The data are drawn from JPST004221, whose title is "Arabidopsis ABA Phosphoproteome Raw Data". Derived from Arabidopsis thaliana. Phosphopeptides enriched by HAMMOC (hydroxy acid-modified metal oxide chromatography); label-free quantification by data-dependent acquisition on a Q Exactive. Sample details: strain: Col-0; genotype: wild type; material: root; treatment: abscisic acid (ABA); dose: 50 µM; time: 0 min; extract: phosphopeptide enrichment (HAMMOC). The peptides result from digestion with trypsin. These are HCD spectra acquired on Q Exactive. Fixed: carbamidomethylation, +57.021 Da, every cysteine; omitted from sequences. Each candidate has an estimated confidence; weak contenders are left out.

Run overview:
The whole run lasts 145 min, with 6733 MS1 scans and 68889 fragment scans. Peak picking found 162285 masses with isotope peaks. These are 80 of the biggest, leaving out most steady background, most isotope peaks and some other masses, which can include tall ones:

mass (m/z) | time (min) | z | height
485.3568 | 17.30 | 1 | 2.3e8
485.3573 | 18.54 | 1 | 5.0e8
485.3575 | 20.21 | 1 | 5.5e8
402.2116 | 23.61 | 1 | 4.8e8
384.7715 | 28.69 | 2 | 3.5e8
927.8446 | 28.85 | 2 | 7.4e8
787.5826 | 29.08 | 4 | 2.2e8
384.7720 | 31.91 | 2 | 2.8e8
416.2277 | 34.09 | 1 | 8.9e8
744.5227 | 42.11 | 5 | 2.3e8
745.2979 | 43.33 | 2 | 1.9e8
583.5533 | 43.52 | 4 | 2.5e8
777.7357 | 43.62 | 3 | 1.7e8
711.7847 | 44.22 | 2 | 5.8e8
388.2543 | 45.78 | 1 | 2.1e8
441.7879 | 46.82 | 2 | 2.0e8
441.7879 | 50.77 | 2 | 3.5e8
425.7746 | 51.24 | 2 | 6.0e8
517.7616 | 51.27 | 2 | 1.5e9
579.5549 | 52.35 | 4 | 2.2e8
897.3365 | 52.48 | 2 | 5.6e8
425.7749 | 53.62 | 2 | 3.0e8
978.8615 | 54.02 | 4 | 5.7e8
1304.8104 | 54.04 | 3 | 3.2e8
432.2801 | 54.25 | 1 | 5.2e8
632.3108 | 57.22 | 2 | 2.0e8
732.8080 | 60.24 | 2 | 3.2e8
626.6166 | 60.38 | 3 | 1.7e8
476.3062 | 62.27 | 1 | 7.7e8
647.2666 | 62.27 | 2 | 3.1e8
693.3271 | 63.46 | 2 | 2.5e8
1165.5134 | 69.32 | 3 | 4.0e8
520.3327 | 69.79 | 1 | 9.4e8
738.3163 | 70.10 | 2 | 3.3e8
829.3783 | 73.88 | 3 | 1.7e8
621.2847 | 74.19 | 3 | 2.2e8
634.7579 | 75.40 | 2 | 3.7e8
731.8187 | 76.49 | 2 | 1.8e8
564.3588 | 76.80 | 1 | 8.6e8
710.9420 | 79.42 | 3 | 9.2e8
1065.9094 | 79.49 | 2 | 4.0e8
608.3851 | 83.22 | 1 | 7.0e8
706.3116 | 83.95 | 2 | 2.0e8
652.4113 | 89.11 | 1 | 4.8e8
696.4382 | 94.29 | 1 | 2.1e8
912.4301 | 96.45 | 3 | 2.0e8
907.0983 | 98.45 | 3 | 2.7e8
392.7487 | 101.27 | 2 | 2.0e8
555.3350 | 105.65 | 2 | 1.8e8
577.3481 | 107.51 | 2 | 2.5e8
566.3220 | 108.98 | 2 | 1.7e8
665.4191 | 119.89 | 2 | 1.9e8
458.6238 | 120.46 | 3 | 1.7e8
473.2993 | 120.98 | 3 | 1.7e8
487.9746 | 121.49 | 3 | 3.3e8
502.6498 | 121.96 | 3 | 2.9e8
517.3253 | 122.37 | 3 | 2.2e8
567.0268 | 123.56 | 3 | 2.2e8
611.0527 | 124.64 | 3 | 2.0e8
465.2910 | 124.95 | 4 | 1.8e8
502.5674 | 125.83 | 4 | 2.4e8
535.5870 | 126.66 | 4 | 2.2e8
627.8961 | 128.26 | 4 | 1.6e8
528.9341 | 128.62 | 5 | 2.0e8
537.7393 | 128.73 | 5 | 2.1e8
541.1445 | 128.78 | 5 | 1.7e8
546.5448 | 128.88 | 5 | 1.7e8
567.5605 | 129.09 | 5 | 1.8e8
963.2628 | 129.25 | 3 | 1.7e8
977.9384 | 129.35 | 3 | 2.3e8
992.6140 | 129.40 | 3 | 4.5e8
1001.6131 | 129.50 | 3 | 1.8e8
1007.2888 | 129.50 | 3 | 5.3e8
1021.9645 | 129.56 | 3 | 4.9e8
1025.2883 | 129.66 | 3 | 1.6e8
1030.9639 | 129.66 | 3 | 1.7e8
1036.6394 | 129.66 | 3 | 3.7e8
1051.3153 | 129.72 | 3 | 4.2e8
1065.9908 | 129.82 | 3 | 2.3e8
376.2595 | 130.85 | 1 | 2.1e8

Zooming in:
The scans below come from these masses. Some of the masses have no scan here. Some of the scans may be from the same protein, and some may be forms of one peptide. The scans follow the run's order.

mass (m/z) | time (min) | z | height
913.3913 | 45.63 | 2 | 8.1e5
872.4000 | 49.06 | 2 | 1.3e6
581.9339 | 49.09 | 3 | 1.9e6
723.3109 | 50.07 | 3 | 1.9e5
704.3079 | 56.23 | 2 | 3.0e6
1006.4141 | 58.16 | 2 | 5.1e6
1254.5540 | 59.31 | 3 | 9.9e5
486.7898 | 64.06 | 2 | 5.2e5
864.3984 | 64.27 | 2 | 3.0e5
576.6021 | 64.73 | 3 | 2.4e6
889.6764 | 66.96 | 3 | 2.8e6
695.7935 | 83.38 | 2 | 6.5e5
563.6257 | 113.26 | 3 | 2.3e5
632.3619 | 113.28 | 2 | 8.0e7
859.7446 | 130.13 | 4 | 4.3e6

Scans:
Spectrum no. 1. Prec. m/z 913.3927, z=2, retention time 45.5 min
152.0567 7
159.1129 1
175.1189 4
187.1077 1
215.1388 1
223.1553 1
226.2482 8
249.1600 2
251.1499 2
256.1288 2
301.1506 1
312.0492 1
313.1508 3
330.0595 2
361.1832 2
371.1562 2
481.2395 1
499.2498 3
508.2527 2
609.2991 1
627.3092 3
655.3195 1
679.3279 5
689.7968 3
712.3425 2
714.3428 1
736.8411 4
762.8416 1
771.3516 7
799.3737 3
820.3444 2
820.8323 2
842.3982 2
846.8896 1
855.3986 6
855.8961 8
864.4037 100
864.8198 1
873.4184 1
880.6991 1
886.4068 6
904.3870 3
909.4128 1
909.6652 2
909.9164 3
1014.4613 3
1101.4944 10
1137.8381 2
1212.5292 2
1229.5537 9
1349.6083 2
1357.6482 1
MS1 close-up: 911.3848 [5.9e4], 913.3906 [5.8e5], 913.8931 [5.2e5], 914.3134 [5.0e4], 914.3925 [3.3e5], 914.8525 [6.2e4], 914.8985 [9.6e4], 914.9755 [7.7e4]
Top hit: SVS[Phospho]DKQSQSSGFFGER
Conf.: very strong
Source protein: J domain-containing protein (C24_LOCUS20393, A0A5S9XZ91)
Ions assigned:
  159.1129 a2
  175.1189 y1
  187.1077 b2
  256.1288 b3-H3PO4
  361.1832 y3
  371.1562 b4-H3PO4
  499.2498 b5-H3PO4
  508.2527 y4
  627.3092 b6-H3PO4
  655.3195 y5
  679.3279 y12++
  712.3425 y6
  714.3428 b7-H3PO4
  736.8411 y13++
  771.3516 y14-H3PO4++
  799.3737 y7
  820.3444 y14++
  842.3982 b8-H3PO4
  864.4037 precursor-H3PO4++
  886.4068 y8
  904.3870 precursor-H2O++
  1014.4613 y9
  1101.4944 y10
  1212.5292 y11-NH3
  1229.5537 y11
  1357.6482 y12

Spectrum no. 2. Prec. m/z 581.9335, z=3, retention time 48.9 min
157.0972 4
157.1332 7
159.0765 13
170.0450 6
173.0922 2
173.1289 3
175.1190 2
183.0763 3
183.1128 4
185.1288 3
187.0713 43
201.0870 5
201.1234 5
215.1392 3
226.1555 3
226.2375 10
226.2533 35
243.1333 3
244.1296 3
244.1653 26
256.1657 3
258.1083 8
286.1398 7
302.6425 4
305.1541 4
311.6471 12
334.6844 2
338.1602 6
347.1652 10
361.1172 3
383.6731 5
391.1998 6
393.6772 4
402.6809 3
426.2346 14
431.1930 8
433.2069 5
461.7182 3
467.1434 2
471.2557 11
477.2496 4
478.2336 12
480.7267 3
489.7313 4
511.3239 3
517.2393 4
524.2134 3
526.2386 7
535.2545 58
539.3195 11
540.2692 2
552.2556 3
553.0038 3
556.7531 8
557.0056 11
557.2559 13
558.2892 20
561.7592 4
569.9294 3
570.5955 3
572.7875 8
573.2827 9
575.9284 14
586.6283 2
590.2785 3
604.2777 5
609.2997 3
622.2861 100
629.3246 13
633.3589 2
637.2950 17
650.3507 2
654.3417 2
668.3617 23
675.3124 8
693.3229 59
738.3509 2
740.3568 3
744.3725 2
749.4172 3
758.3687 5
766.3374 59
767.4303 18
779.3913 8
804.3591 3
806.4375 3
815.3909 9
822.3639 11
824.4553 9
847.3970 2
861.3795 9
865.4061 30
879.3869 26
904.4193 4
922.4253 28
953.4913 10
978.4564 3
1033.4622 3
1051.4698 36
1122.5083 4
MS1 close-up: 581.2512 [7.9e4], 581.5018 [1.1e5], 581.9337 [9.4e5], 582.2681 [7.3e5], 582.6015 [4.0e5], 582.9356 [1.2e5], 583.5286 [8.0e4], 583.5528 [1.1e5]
Top hit: KDS[Phospho]IIEVGEASGSM[Oxidation]PK
Conf.: very strong
Source protein: Lysine-specific demethylase JMJ25 (JMJ25, Q9SSE9)
Ions assigned:
  157.0972 int. VG
  159.0765 int. AS
  173.0922 int. EA-CO
  183.0763 int. EA-H2O
  187.0713 int. GE
  201.0870 int. EA
  215.1392 int. IE-CO
  226.1555 y2-H2O
  243.1333 int. IE
  244.1296 b2
  244.1653 y2
  258.1083 int. GEA
  286.1398 int. EVG
  302.6425 y6-H2O++
  311.6471 y6++
  334.6844 b6-H3PO4++
  338.1602 y7-H2O++
  347.1652 y7++
  383.6731 b6++
  391.1998 y3
  402.6809 y8-H2O++
  426.2346 b4-H3PO4
  431.1930 y9-H2O++
  433.2069 b7++
  461.7182 b8++
  471.2557 y5-CH4SO
  477.2496 b9-H3PO4++
  478.2336 y4
  480.7267 y10-H2O++
  489.7313 y10++
  517.2393 y5-H2O
  524.2134 b4
  526.2386 b9++
  535.2545 y5
  539.3195 b5-H3PO4
  558.2892 y6-CH4SO
  561.7592 b10++
  575.9284 precursor-H2O+++
  604.2777 y6-H2O
  609.2997 a5
  622.2861 y6
  629.3246 y7-CH4SO
  637.2950 b5
  668.3617 b6-H3PO4
  675.3124 y7-H2O
  693.3229 y7
  758.3687 y8-CH4SO
  766.3374 b6
  767.4303 b7-H3PO4
  804.3591 y8-H2O
  815.3909 y9-CH4SO
  822.3639 y8
  824.4553 b8-H3PO4
  847.3970 b7-H2O
  861.3795 y9-H2O
  865.4061 b7
  879.3869 y9
  904.4193 b8-H2O
  922.4253 b8
  953.4913 b9-H3PO4
  978.4564 y10
  1033.4622 b9-H2O
  1051.4698 b9
  1122.5083 b10

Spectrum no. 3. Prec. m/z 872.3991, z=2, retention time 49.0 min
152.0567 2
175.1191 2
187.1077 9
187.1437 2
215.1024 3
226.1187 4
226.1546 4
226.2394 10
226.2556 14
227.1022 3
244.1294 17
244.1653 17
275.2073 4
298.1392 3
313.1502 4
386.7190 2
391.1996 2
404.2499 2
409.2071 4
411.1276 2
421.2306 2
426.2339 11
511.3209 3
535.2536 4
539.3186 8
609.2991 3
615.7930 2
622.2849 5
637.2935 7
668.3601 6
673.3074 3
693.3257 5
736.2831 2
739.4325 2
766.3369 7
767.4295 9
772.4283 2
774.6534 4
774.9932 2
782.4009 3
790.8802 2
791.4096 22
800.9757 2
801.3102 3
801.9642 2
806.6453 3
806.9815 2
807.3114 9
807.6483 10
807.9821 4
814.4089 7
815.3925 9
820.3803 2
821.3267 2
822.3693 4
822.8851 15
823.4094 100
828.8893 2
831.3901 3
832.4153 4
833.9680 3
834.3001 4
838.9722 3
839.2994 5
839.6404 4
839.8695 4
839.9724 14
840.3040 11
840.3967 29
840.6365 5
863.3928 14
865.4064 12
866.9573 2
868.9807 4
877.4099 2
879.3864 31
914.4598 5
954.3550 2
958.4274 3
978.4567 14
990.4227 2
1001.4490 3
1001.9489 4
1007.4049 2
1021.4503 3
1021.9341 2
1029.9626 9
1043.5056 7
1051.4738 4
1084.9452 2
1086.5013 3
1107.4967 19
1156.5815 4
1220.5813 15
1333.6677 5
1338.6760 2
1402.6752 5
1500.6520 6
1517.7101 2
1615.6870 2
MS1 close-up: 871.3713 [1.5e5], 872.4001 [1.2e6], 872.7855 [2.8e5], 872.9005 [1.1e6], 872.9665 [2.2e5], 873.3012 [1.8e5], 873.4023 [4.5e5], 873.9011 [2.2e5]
The same neutral mass as scan 2, at another charge and at about the same time. Recurring here: that scan's y2, y3, y5, y6, y7, y8, y9 and y10.
Top hit: KDS[Phospho]IIEVGEASGSM[Oxidation]PK
Conf.: very strong
Source protein: Lysine-specific demethylase JMJ25 (JMJ25, Q9SSE9)
Ions assigned:
  226.1187 b2-H2O
  226.1546 y2-H2O
  227.1022 b2-NH3
  244.1294 b2
  244.1653 y2
  313.1502 b3-H3PO4
  391.1996 y3
  411.1276 b3
  426.2339 b4-H3PO4
  535.2536 y5
  539.3186 b5-H3PO4
  609.2991 a5
  622.2849 y6
  637.2935 b5
  668.3601 b6-H3PO4
  693.3257 y7
  766.3369 b6
  767.4295 b7-H3PO4
  815.3925 y9-CH4SO
  822.3693 y8
  823.4094 precursor-H3PO4++
  840.3967 precursor-CH4SO++
  863.3928 precursor-H2O++
  865.4064 b7
  879.3864 y9
  914.4598 y10-CH4SO
  978.4567 y10
  1043.5056 y11-CH4SO
  1051.4738 b9
  1107.4967 y11
  1156.5815 y12-CH4SO
  1220.5813 y12
  1333.6677 y13
  1517.7101 y15-H3PO4
  1615.6870 y15

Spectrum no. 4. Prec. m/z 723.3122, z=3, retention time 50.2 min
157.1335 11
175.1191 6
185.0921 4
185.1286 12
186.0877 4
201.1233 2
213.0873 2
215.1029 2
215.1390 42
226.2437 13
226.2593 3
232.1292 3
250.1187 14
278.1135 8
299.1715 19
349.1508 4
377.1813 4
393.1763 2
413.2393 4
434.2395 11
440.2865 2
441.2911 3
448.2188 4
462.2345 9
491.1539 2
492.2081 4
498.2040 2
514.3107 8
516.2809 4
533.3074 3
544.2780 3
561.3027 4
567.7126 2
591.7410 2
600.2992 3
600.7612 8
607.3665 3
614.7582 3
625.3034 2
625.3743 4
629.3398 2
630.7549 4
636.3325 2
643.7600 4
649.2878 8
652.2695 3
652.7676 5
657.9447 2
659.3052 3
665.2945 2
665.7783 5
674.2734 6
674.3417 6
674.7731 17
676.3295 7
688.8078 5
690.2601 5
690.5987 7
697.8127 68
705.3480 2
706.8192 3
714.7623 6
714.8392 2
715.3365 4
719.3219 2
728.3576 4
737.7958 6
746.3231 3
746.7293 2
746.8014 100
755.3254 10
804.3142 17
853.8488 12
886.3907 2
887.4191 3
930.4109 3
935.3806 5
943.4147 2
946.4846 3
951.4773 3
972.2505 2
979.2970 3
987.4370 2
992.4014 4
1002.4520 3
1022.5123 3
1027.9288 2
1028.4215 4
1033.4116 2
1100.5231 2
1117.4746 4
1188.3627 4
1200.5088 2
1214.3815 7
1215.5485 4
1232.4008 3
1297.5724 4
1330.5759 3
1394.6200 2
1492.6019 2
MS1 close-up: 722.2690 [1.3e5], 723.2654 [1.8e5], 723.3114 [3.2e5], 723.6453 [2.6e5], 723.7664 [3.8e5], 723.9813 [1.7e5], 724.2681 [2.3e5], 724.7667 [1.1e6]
Top hit: LANYVDPPT[Phospho]DDEEDGGPKR
Conf.: very strong
Source protein: Lysine-specific demethylase JMJ25 (JMJ25, Q9SSE9)
Ions assigned:
  157.1335 a2
  175.1191 y1
  185.0921 int. DP-CO
  185.1286 b2
  186.0877 int. AN
  213.0873 int. DP
  215.1029 int. VD
  250.1187 int. NY-CO
  278.1135 int. NY
  299.1715 b3
  349.1508 int. ANY
  377.1813 int. NYV
  434.2395 a4
  448.2188 int. ANYV
  462.2345 b4
  491.1539 int. DPPT[Phospho]
  492.2081 int. NYVD
  514.3107 y5
  533.3074 a5
  544.2780 b5-NH3
  561.3027 b5
  600.7612 y11-H3PO4++
  629.3398 y6
  649.2878 y12-H3PO4++
  659.3052 b6-NH3
  676.3295 b6
  697.8127 y13-H3PO4++
  737.7958 y13-H2O++
  746.8014 y13++
  755.3254 y14-H3PO4++
  804.3142 y14++
  853.8488 y15++
  886.3907 y16-H3PO4++
  887.4191 y8
  935.3806 y16++
  943.4147 y17-H3PO4++
  992.4014 y17++
  1002.4520 y9
  1027.9288 y18++
  1028.4215 y18++ M+1
  1117.4746 y10
  1200.5088 y11-H3PO4
  1297.5724 y12-H3PO4
  1394.6200 y13-H3PO4
  1492.6019 y13
Probably co-isolated: NKDELQSDGLDNV, charge 2, m/z 723.84; its peaks: y2 232.1292, b5 600.2992, y7 719.3219, b6 728.3576, b8 930.4109, b9 987.4370, b10 1100.5231, b11 1215.5485

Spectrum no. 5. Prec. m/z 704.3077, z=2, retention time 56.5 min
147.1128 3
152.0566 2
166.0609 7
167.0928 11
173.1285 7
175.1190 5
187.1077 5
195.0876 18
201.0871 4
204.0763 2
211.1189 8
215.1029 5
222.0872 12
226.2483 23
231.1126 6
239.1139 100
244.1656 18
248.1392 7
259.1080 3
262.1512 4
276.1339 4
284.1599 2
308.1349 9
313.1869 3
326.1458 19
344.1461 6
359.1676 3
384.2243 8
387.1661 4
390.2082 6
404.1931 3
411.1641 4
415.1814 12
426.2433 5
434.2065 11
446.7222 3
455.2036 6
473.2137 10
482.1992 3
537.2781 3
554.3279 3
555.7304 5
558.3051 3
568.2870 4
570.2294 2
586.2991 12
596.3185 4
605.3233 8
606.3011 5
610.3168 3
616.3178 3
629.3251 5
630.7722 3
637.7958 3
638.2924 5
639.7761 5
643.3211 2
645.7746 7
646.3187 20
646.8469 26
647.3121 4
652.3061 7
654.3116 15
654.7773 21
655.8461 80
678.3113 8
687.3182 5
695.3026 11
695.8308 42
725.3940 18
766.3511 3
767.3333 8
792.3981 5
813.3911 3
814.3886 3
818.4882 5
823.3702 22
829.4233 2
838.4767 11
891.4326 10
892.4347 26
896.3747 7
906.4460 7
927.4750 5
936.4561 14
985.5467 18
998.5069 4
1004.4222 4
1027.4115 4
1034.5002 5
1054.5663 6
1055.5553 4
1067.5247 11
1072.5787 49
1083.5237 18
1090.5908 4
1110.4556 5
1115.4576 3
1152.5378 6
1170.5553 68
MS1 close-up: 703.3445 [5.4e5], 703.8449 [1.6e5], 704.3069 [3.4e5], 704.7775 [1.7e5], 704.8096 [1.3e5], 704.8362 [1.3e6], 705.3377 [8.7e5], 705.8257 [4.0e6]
Top hit: QFQNSVS[Phospho]FGASR
Conf.: weak
Runners-up: QFQNS[Phospho]VSFGASR - very weak
These differ only in where the modification sits.
Source protein: J domain-containing protein (C24_LOCUS20393, A0A5S9XZ91)
Ions assigned under the best match:
  175.1190 y1
  248.1392 a2
  259.1080 b2-NH3
  262.1512 y2
  276.1339 b2
  387.1661 b3-NH3
  390.2082 y4
  404.1931 b3
  537.2781 y5
  606.3011 y6-H3PO4
  695.3026 precursor-H2O++
  792.3981 y8-H3PO4
  906.4460 y9-H3PO4
  1004.4222 y9
  1034.5002 y10-H3PO4
  1115.4576 y10-NH3

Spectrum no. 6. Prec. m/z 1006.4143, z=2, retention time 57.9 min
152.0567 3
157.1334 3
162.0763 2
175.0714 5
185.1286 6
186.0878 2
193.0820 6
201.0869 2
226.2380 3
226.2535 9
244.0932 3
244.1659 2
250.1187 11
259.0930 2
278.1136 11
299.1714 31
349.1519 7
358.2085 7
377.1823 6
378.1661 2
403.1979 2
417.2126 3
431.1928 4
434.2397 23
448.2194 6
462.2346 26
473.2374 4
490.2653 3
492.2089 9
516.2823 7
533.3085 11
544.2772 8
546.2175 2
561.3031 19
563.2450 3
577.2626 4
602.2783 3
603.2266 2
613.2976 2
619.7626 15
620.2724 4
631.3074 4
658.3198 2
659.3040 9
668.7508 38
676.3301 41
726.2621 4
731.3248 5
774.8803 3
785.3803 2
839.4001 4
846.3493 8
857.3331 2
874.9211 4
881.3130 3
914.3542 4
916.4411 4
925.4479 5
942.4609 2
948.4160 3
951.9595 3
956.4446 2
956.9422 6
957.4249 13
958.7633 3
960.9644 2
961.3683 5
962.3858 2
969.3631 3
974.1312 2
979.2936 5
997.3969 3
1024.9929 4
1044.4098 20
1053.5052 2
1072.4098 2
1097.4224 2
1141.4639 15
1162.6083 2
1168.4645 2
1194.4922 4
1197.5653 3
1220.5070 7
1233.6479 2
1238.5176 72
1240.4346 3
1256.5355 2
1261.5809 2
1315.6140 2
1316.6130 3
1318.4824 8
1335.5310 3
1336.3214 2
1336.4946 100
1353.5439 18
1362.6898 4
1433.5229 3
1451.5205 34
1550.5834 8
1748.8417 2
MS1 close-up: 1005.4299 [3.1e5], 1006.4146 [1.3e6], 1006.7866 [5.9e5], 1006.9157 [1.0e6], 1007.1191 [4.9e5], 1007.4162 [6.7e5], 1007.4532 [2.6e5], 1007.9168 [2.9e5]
Against scan 4, this peptide measures about 156.10 Da lighter. The peaks in common include scan 4's b2, b3, b4, b5 and b6. Moved by the same mass: scan 4's y5 to 358.2085 (y4 here), y6 to 473.2374 (y5 here), y8 to 731.3248 (y7 here), y9 to 846.3493 (y8 here), y10 to 961.3683 (y9 here).
Top hit: LANYVDPPT[Phospho]DDEEDGGPK
Conf.: very strong
Source protein: Lysine-specific demethylase JMJ25 (JMJ25, Q9SSE9)
Ions assigned:
  157.1334 a2
  185.1286 b2
  186.0878 int. AN
  244.1659 y2
  250.1187 int. NY-CO
  259.0930 int. EE
  278.1136 int. NY
  299.1714 b3
  349.1519 int. ANY
  358.2085 y4
  377.1823 int. NYV
  378.1661 int. YVD
  434.2397 a4
  448.2194 int. ANYV
  462.2346 b4
  473.2374 y5
  492.2089 int. NYVD
  533.3085 a5
  544.2772 b5-NH3
  561.3031 b5
  602.2783 y6
  619.7626 y12-H3PO4++
  658.3198 b6-H2O
  659.3040 b6-NH3
  668.7508 y12++
  676.3301 b6
  726.2621 y13++
  731.3248 y7
  846.3493 y8
  857.3331 y15++
  914.3542 y16++
  957.4249 precursor-H3PO4++
  961.3683 y9
  1044.4098 y10-H3PO4
  1141.4639 y11-H3PO4
  1238.5176 y12-H3PO4
  1318.4824 y12-H2O
  1336.4946 y12
  1353.5439 y13-H3PO4
  1433.5229 y13-H2O
  1451.5205 y13
  1550.5834 y14
Probably co-isolated: VSAGPGPEKPLEAEGEEATAQGSAEEESSSS, charge 3, m/z 1006.45; its peaks: y2 193.0820, y10 969.3631, y11 1097.4224, b12 1162.6083, y12 1168.4645, b13 1233.6479, b14 1362.6898, b18 1748.8417

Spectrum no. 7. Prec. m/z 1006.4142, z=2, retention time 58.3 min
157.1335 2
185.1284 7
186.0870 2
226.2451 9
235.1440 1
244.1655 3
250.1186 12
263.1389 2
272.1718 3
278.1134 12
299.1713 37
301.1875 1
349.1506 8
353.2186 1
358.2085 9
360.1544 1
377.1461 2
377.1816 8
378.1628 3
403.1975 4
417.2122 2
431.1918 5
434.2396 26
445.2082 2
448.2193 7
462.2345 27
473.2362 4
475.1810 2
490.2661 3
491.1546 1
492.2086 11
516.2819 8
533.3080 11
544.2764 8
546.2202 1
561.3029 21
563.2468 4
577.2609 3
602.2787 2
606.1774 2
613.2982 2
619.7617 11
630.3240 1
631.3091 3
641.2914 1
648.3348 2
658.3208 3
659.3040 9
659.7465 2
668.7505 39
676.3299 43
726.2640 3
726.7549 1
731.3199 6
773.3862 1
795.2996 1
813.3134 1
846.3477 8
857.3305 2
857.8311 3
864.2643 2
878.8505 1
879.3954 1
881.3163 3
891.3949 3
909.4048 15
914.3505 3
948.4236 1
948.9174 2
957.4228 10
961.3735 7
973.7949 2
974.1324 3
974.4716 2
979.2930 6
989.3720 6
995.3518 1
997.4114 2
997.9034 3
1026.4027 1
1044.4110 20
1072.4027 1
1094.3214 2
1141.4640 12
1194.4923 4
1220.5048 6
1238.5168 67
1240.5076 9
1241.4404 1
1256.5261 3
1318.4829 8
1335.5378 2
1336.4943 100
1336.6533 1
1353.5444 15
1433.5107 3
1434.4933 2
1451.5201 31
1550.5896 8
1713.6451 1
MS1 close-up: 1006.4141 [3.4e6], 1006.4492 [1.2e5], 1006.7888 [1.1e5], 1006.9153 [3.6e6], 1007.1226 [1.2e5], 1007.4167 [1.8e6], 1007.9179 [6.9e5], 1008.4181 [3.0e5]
Same precursor as scan 6 and at about the same time. Shared peaks include that scan's y9, y12, y12++, y13, y13++, y14, y15++ and y16++.
Top hit: LANYVDPPT[Phospho]DDEEDGGPK
Conf.: very strong
Source protein: Lysine-specific demethylase JMJ25 (JMJ25, Q9SSE9)
Ions assigned:
  157.1335 a2
  185.1284 b2
  186.0870 int. AN
  235.1440 int. YV-CO
  244.1655 y2
  250.1186 int. NY-CO
  263.1389 int. YV
  278.1134 int. NY
  299.1713 b3
  301.1875 y3
  349.1506 int. ANY
  358.2085 y4
  377.1816 int. NYV
  378.1628 int. YVD
  434.2396 a4
  445.2082 b4-NH3
  448.2193 int. ANYV
  462.2345 b4
  473.2362 y5
  491.1546 int. DPPT[Phospho]
  492.2086 int. NYVD
  533.3080 a5
  544.2764 b5-NH3
  561.3029 b5
  602.2787 y6
  606.1774 int. PPT[Phospho]DD
  619.7617 y12-H3PO4++
  648.3348 a6
  658.3208 b6-H2O
  659.3040 b6-NH3
  659.7465 y12-H2O++
  668.7505 y12++
  676.3299 b6
  726.2640 y13++
  731.3199 y7
  773.3862 b7
  846.3477 y8
  857.3305 y15++
  857.8311 y15++ M+1
  914.3505 y16++
  957.4228 precursor-H3PO4++
  961.3735 y9
  997.4114 precursor-H2O++
  997.9034 precursor-NH3++
  1044.4110 y10-H3PO4
  1141.4640 y11-H3PO4
  1238.5168 y12-H3PO4
  1318.4829 y12-H2O
  1336.4943 y12
  1353.5444 y13-H3PO4
  1433.5107 y13-H2O
  1434.4933 y13-NH3
  1451.5201 y13
  1550.5896 y14
  1713.6451 y15

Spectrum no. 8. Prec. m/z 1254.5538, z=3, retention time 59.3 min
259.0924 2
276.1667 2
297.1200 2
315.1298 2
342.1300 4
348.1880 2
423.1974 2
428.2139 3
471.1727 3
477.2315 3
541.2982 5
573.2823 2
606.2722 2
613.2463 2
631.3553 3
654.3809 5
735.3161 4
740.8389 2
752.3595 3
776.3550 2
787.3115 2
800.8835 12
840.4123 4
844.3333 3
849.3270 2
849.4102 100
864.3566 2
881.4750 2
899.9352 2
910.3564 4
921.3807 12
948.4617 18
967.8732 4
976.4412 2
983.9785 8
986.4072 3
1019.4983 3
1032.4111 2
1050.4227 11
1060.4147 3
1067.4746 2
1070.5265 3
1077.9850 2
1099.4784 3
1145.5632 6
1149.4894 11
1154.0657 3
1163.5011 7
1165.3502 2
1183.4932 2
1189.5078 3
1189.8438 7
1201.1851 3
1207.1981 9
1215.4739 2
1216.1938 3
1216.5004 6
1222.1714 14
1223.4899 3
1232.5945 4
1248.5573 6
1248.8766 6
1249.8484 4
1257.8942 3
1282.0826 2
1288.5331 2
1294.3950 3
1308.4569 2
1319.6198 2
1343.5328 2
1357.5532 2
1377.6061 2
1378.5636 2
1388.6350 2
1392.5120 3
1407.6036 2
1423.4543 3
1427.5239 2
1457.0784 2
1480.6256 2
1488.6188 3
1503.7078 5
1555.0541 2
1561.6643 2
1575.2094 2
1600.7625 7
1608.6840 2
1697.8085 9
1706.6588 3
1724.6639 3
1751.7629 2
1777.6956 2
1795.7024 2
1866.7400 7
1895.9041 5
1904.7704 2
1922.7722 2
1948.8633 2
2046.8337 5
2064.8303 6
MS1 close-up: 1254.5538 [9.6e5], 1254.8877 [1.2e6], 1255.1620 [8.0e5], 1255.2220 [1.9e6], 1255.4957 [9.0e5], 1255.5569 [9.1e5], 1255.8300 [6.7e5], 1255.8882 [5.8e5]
Top hit: AAPEDESSAQSQSS[Phospho]PATAAPTPPPSSSPSSAGDHYLAK
Conf.: moderate
Runners-up: AAPEDESSAQS[Phospho]QSSPATAAPTPPPSSSPSSAGDHYLAK - very weak; AAPEDESSAQSQS[Phospho]SPATAAPTPPPSSSPSSAGDHYLAK - very weak
These differ only in where the modification sits.
Source protein: Uncharacterized protein (AN1_LOCUS12521, A0A654F7D2)
Ions assigned under the best match:
  342.1300 int. PED
  471.1727 int. PEDE
  573.2823 y11++
  613.2463 b6
  631.3553 y5
  752.3595 y15++
  787.3115 b8
  800.8835 y16++
  840.4123 y17-H2O++
  849.4102 y17++
  899.9352 y18++
  948.4617 y19++
  983.9785 y20++
  986.4072 b10
  1019.4983 y21++
  1145.5632 y11
  1154.0657 y24++
  1183.4932 b12-H2O
  1207.1981 y36+++
  1232.5945 y12
  1248.5573 precursor-H2O+++
  1248.8766 precursor-NH3+++
  1288.5331 b13
  1319.6198 y13
  1357.5532 b14-H3PO4
  1388.6350 y28++
  1503.7078 y15
  1575.2094 y32++
  1600.7625 y16
  1697.8085 y17
  1706.6588 b17-H2O
  1724.6639 b17
  1777.6956 b18-H2O
  1795.7024 b18
  1866.7400 b19
  1895.9041 y19
  2046.8337 b21-H2O
  2064.8303 b21

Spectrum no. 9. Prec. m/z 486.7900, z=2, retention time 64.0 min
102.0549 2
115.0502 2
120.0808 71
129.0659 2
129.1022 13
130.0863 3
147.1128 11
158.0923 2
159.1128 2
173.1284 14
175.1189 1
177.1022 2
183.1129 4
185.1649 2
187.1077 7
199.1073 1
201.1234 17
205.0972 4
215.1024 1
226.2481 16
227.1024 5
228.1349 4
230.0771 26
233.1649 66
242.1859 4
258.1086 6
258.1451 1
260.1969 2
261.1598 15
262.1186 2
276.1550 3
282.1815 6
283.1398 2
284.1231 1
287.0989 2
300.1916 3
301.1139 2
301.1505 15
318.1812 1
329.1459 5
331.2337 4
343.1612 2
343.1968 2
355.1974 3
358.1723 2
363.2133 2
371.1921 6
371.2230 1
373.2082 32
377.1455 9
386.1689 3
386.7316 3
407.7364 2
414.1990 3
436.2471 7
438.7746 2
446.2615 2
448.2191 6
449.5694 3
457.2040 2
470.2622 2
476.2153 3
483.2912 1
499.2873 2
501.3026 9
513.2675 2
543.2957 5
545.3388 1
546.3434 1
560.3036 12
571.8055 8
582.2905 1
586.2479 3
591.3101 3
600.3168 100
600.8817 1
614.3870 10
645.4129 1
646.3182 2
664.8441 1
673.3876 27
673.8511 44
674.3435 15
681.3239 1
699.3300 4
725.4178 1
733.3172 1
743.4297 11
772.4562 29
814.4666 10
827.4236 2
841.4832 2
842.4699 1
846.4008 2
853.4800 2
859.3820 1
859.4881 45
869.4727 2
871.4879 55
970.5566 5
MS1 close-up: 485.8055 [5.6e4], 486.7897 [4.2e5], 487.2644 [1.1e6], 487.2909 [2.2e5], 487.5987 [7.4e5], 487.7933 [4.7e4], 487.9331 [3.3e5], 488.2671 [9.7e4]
Top hit: ISVLNDALK
Conf.: very strong
Source protein: Small ribosomal subunit protein uS8z/uS8w (RPS15AA, P42798)
Ions assigned:
  129.1022 y1-H2O
  130.0863 y1-NH3
  147.1128 y1
  173.1284 a2
  183.1129 b2-H2O
  201.1234 b2
  242.1859 y2-H2O
  260.1969 y2
  282.1815 b3-H2O
  300.1916 b3
  301.1139 int. NDA
  331.2337 y3
  343.1612 int. LND
  386.7316 y7++
  414.1990 int. LNDA
  446.2615 y4
  560.3036 y5
  673.3876 y6
  772.4562 y7
  841.4832 y8-H2O
  859.4881 y8
Probably co-isolated: LFGGDVGAELKPEK, charge 3, m/z 487.26; its peaks: b2 261.1598, y2 276.1550, b3 318.1812, y3 373.2082, y4 501.3026, y5 614.3870, b7 646.3182, y6 743.4297, y7 814.4666, b9 846.4008, y8 871.4879, y9 970.5566

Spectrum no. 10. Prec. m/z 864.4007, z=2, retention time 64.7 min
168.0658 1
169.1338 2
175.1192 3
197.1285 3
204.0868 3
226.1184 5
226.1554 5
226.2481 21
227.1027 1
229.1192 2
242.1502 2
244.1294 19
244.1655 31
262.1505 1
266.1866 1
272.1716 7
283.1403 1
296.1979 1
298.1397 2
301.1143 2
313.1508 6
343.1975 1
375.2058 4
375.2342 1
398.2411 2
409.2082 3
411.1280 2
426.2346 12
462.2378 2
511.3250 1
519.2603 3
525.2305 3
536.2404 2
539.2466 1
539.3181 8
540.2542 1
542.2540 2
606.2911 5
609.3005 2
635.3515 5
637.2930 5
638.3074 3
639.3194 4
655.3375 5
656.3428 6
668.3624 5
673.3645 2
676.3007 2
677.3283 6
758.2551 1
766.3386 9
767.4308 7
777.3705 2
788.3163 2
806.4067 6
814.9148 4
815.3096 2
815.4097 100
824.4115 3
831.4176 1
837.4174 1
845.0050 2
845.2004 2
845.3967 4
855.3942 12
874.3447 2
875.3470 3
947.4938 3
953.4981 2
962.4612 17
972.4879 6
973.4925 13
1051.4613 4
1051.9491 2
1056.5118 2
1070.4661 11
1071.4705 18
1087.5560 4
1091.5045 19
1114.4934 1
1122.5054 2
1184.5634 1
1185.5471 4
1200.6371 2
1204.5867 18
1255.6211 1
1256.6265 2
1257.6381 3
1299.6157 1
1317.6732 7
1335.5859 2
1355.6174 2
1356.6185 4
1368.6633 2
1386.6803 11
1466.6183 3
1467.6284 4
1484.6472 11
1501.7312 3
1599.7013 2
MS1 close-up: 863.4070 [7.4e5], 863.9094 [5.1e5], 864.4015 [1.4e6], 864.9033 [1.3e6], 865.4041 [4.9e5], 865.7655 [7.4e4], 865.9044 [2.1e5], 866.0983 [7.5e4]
Against scan 2, this peptide measures about 15.99 Da lighter. Shared peaks include scan 2's b2, b5, b6, b9, b10 and y2. Shifted by that mass: that scan's y3 to 375.2058, y4 to 462.2378, y5 to 519.2603, y6 to 606.2911, y7 to 677.3283.
Top hit: KDS[Phospho]IIEVGEASGSMPK
Conf.: very strong
Source protein: Lysine-specific demethylase JMJ25 (JMJ25, Q9SSE9)
Ions assigned:
  226.1184 b2-H2O
  226.1554 y2-H2O
  227.1027 b2-NH3
  229.1192 int. EV
  244.1294 b2
  244.1655 y2
  313.1508 b3-H3PO4
  375.2058 y3
  411.1280 b3
  426.2346 b4-H3PO4
  462.2378 y4
  519.2603 y5
  539.3181 b5-H3PO4
  606.2911 y6
  609.3005 a5
  637.2930 b5
  668.3624 b6-H3PO4
  677.3283 y7
  766.3386 b6
  767.4308 b7-H3PO4
  815.4097 precursor-H3PO4++
  855.3942 precursor-H2O++
  953.4981 b9-H3PO4
  962.4612 y10
  1051.4613 b9
  1091.5045 y11
  1122.5054 b10
  1204.5867 y12
  1255.6211 b13-H3PO4
  1317.6732 y13
  1335.5859 b13-H2O
  1466.6183 b14-H2O
  1467.6284 b14-H2O M+1
  1501.7312 y15-H3PO4
  1599.7013 y15

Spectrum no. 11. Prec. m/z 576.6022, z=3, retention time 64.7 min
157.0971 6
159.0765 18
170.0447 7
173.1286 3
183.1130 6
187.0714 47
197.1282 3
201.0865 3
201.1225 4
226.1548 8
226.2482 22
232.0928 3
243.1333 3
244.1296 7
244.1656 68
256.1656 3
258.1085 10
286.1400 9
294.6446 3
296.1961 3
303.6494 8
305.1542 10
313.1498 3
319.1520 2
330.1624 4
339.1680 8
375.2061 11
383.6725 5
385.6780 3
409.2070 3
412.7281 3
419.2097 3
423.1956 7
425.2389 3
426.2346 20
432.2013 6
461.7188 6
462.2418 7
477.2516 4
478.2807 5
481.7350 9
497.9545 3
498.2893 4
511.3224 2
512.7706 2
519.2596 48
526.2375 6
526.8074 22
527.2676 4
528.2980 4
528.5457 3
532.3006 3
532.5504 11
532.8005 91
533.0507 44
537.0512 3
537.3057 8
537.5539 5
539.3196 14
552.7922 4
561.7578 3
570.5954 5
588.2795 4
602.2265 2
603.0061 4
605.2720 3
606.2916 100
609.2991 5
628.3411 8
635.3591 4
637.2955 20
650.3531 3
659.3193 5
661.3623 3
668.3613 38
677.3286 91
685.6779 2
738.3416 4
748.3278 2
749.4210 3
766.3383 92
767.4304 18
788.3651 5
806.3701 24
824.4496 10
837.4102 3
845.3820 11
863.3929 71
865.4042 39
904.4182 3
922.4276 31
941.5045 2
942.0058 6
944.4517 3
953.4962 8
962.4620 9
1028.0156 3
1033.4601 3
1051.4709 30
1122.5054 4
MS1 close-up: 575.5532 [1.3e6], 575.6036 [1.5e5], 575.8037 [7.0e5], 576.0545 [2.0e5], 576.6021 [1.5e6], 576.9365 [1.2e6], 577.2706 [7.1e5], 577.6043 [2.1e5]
Same neutral mass as scan 10, at another charge and at about the same time. The peaks in common include scan 10's b10, y2, y3, y4, y5, y6, y7 and y10.
Top hit: KDS[Phospho]IIEVGEASGSMPK
Conf.: very strong
Source protein: Lysine-specific demethylase JMJ25 (JMJ25, Q9SSE9)
Ions assigned:
  157.0971 int. VG
  159.0765 int. AS
  187.0714 int. GE
  201.0865 int. EA
  226.1548 y2-H2O
  232.0928 int. SGS
  243.1333 int. IE
  244.1296 b2
  244.1656 y2
  258.1085 int. GEA
  286.1400 int. EVG
  294.6446 y6-H2O++
  303.6494 y6++
  313.1498 b3-H3PO4
  319.1520 b5++
  330.1624 y7-H2O++
  339.1680 y7++
  375.2061 y3
  383.6725 b6++
  412.7281 b8-H3PO4++
  423.1956 y9-H2O++
  426.2346 b4-H3PO4
  432.2013 y9++
  461.7188 b8++
  462.2418 y4
  477.2516 b9-H3PO4++
  481.7350 y10++
  512.7706 b10-H3PO4++
  519.2596 y5
  526.2375 b9++
  539.3196 b5-H3PO4
  561.7578 b10++
  570.5954 precursor-H2O+++
  588.2795 y6-H2O
  605.2720 b11++
  606.2916 y6
  609.2991 a5
  637.2955 b5
  659.3193 y7-H2O
  668.3613 b6-H3PO4
  677.3286 y7
  738.3416 a6
  748.3278 b6-H2O
  766.3383 b6
  767.4304 b7-H3PO4
  788.3651 y8-H2O
  806.3701 y8
  824.4496 b8-H3PO4
  837.4102 a7
  845.3820 y9-H2O
  863.3929 y9
  865.4042 b7
  904.4182 b8-H2O
  922.4276 b8
  944.4517 y10-H2O
  953.4962 b9-H3PO4
  962.4620 y10
  1033.4601 b9-H2O
  1051.4709 b9
  1122.5054 b10

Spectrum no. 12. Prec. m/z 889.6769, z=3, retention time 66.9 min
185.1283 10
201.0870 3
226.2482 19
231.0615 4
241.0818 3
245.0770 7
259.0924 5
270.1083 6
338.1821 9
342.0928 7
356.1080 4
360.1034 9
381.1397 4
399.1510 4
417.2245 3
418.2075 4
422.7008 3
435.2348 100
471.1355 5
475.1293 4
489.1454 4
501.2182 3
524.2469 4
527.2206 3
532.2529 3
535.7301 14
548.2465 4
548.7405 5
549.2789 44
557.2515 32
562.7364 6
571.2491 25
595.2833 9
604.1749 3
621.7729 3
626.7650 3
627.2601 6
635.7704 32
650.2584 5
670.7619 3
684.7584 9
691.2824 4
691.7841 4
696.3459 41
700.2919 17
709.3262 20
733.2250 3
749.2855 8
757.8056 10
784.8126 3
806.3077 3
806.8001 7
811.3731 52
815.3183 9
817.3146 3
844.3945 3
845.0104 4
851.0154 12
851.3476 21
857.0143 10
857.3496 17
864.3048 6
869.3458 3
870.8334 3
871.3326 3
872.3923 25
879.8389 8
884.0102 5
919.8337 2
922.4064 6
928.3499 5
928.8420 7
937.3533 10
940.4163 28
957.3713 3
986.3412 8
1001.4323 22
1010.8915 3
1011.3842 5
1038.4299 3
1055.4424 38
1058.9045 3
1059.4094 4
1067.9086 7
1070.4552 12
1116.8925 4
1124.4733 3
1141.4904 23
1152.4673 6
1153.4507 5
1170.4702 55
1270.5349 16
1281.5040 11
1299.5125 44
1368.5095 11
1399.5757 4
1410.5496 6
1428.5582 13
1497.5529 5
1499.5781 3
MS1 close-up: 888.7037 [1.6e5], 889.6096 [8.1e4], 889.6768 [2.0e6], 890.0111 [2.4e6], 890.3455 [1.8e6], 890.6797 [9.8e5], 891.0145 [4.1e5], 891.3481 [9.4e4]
Top hit: LASDHANYES[Phospho]AEEDDEDFNPYR
Conf.: very strong
Source protein: hypothetical protein (AT9943_LOCUS10382, A0A7G2EN51)
Ions assigned:
  185.1283 b2
  201.0870 int. AE
  231.0615 int. DD
  241.0818 int. EE-H2O
  245.0770 int. ED
  259.0924 int. EE
  338.1821 y2
  342.0928 int. EDD-H2O
  360.1034 int. EDD
  417.2245 y3-H2O
  418.2075 y3-NH3
  435.2348 y3
  475.1293 int. DDED
  489.1454 int. EEDD
  501.2182 b9++
  524.2469 b5
  532.2529 y4-NH3
  535.7301 b10-H3PO4++
  549.2789 y4
  571.2491 b11-H3PO4++
  595.2833 b6
  635.7704 b12-H3PO4++
  650.2584 y10++
  684.7584 b12++
  696.3459 y5
  700.2919 b13-H3PO4++
  709.3262 b7
  749.2855 b13++
  757.8056 b14-H3PO4++
  784.8126 y13-H3PO4++
  806.8001 b14++
  811.3731 y6
  815.3183 b15-H3PO4++
  844.3945 a8
  857.0143 precursor-H3PO4+++
  857.3496 precursor-H3PO4+++ M+1
  864.3048 b15++
  872.3923 b8
  879.8389 b16-H3PO4++
  922.4064 y7-H2O
  937.3533 b17-H3PO4++
  940.4163 y7
  986.3412 b17++
  1001.4323 b9
  1010.8915 b18-H3PO4++
  1011.3842 b18-H3PO4++ M+1
  1055.4424 y8
  1067.9086 b19-H3PO4++
  1070.4552 b10-H3PO4
  1116.8925 b19++
  1141.4904 b11-H3PO4
  1152.4673 y9-H2O
  1153.4507 y9-NH3
  1170.4702 y9
  1270.5349 b12-H3PO4
  1281.5040 y10-H2O
  1299.5125 y10
  1368.5095 b12
  1399.5757 b13-H3PO4
  1410.5496 y11-H2O
  1428.5582 y11
  1497.5529 b13

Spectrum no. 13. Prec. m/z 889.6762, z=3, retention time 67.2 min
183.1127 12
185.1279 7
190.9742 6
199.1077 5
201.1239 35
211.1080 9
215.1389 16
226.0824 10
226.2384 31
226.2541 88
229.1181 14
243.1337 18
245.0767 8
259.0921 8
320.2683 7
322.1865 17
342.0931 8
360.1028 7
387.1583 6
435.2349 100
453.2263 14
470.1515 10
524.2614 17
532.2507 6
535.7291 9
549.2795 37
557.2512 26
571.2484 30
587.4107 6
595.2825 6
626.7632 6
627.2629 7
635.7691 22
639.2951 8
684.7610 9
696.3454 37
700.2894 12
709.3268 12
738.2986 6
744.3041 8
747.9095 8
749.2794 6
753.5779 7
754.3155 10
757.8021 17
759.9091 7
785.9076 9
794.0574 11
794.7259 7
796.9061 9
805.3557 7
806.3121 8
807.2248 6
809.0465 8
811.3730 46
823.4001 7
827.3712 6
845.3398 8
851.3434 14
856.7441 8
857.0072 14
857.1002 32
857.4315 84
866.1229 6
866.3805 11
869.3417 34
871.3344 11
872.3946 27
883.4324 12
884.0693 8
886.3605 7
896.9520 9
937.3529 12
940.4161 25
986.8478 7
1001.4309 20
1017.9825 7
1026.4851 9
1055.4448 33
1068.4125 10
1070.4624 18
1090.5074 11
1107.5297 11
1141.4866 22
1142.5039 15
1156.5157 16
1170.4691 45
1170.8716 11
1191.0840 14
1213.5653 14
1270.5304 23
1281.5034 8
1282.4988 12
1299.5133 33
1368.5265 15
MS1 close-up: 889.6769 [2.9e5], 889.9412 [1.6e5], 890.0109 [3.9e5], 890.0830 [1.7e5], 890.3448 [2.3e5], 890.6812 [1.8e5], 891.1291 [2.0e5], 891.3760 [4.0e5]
The same precursor as scan 12 and at about the same time. Recurring here: that scan's y3, y4, y5, y6, y7, y8, y9 and y10.
Top hit: LASDHANYES[Phospho]AEEDDEDFNPYR
Conf.: very strong
Source protein: hypothetical protein (AT9943_LOCUS10382, A0A7G2EN51)
Ions assigned:
  185.1279 b2
  245.0767 int. ED
  259.0921 int. EE
  342.0931 int. EDD-H2O
  360.1028 int. EDD
  435.2349 y3
  532.2507 y4-NH3
  535.7291 b10-H3PO4++
  549.2795 y4
  571.2484 b11-H3PO4++
  595.2825 b6
  635.7691 b12-H3PO4++
  684.7610 b12++
  696.3454 y5
  700.2894 b13-H3PO4++
  709.3268 b7
  749.2794 b13++
  757.8021 b14-H3PO4++
  811.3730 y6
  872.3946 b8
  937.3529 b17-H3PO4++
  940.4161 y7
  1001.4309 b9
  1055.4448 y8
  1070.4624 b10-H3PO4
  1141.4866 b11-H3PO4
  1170.4691 y9
  1270.5304 b12-H3PO4
  1281.5034 y10-H2O
  1282.4988 y10-H2O M+1
  1299.5133 y10

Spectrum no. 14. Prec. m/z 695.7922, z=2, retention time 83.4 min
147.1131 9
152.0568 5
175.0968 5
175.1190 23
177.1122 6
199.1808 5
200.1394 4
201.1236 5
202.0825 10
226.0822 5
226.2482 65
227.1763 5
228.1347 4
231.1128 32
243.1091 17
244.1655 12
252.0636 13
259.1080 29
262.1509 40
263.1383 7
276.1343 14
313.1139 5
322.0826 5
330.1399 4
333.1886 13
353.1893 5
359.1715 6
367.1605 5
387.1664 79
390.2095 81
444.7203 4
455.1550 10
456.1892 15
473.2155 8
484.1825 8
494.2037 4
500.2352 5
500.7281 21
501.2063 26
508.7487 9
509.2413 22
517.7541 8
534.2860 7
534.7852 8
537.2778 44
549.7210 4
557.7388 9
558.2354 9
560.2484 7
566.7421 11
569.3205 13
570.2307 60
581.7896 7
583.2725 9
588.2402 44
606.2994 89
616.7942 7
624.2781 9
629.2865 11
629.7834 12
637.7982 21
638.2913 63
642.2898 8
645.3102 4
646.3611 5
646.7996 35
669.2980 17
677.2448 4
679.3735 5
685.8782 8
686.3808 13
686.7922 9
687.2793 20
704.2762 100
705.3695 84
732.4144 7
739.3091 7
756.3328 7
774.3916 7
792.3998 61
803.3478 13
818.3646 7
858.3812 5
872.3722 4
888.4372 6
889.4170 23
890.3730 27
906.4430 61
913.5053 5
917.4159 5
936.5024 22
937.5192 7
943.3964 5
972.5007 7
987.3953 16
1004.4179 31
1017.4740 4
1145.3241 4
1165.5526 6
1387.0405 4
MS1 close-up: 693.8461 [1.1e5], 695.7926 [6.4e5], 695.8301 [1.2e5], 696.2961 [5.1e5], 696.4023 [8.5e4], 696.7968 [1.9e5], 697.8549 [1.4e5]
Top hit: [Gln->pyro-Glu]-QFQNSVS[Phospho]FGASR
Conf.: very strong
Source protein: J domain-containing protein (C24_LOCUS20393, A0A5S9XZ91)
Ions assigned:
  175.1190 y1
  202.0825 int. NS
  231.1128 a2
  243.1091 int. QN
  259.1080 b2
  262.1509 y2
  276.1343 int. FQ
  330.1399 int. QNS
  333.1886 y3
  353.1893 y7-H3PO4++
  359.1715 a3
  387.1664 b3
  390.2095 y4
  473.2155 a4
  484.1825 b4-NH3
  494.2037 y9-NH3++
  501.2063 b4
  517.7541 y10-H3PO4++
  537.2778 y5
  557.7388 y10-H2O++
  558.2354 y10-H2O++ M+1
  560.2484 a5
  566.7421 y10++
  570.2307 b5-H2O
  588.2402 b5
  606.2994 y6-H3PO4
  646.7996 precursor-H3PO4++
  669.2980 b6-H2O
  686.7922 precursor-H2O++
  687.2793 precursor-NH3++
  704.2762 y6
  705.3695 y7-H3PO4
  756.3328 b7-H3PO4
  792.3998 y8-H3PO4
  803.3478 y7
  872.3722 y8-H2O
  890.3730 y8
  906.4430 y9-H3PO4
  987.3953 y9-NH3
  1004.4179 y9

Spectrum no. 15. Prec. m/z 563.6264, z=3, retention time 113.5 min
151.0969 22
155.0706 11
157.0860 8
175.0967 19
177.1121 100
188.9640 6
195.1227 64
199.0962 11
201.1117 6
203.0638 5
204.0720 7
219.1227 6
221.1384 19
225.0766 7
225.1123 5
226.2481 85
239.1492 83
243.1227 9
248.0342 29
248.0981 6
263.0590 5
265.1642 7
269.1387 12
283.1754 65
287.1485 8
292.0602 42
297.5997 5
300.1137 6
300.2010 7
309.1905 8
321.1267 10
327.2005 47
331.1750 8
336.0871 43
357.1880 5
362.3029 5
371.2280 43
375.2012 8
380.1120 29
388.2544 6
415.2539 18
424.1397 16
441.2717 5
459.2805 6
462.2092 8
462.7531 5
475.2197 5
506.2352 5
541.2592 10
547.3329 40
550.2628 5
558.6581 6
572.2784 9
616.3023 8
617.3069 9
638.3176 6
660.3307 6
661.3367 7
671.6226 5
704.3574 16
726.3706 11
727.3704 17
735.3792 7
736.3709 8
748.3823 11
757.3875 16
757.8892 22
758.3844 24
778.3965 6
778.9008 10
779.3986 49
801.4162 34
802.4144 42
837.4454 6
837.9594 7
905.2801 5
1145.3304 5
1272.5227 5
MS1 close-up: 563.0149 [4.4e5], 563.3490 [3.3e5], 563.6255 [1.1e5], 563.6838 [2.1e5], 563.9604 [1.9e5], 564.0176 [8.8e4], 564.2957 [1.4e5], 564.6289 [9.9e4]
Top hit: no confident match

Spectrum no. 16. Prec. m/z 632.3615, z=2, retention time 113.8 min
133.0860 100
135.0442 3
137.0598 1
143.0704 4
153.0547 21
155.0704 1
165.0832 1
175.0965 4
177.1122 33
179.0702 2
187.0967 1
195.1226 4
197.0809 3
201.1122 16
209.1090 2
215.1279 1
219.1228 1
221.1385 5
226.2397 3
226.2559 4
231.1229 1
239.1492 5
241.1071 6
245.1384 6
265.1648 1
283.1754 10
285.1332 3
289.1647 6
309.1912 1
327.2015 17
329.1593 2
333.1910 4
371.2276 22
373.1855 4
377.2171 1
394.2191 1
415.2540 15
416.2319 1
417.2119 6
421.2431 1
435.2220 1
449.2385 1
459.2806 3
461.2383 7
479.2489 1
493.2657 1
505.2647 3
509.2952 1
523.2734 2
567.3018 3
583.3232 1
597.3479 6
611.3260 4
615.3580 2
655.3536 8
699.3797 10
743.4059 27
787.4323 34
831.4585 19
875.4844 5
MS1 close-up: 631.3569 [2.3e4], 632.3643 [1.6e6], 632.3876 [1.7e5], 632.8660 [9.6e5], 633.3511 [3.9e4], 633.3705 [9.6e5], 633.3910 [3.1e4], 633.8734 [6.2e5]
Top hit: no confident match

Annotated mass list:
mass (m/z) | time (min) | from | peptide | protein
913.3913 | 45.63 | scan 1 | SVS[Phospho]DKQSQSSGFFGER | J domain-containing protein (A0A5S9XZ91)
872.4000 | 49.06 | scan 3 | KDS[Phospho]IIEVGEASGSM[Oxidation]PK | JMJ25
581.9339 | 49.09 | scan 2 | KDS[Phospho]IIEVGEASGSM[Oxidation]PK | JMJ25
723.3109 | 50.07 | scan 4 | LANYVDPPT[Phospho]DDEEDGGPKR | JMJ25
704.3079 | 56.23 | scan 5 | QFQNSVS[Phospho]FGASR (site uncertain) | J domain-containing protein (A0A5S9XZ91)
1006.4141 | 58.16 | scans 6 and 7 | LANYVDPPT[Phospho]DDEEDGGPK | JMJ25
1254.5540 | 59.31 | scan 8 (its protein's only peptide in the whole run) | AAPEDESSAQSQSS[Phospho]PATAAPTPPPSSSPSSAGDHYLAK (site uncertain) | Uncharacterized protein (A0A654F7D2) (rests on one peptide)
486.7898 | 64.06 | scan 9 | ISVLNDALK | RPS15AA
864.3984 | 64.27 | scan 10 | KDS[Phospho]IIEVGEASGSMPK | JMJ25
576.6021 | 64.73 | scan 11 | KDS[Phospho]IIEVGEASGSMPK | JMJ25
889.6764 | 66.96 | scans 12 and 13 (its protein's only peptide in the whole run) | LASDHANYES[Phospho]AEEDDEDFNPYR | hypothetical protein (A0A7G2EN51) (rests on one peptide)
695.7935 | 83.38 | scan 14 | [Gln->pyro-Glu]-QFQNSVS[Phospho]FGASR | J domain-containing protein (A0A5S9XZ91)
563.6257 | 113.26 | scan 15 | unknown | -
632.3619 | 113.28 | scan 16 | likely an ethoxylated polymer, in a series with steps of C2H4O | -
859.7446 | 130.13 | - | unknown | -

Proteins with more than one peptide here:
- Scans 1, 5 and 14: 2 peptides of J domain-containing protein (C24_LOCUS20393, A0A5S9XZ91). These scans cover residues 1247-1262 and 1271-1282 of its 1433 residues.
- Scans 2, 3, 4, 6, 7, 10 and 11: 3 peptides of Lysine-specific demethylase JMJ25 (JMJ25, Q9SSE9). These scans cover residues 31-49 and 97-112 of its 1027 residues.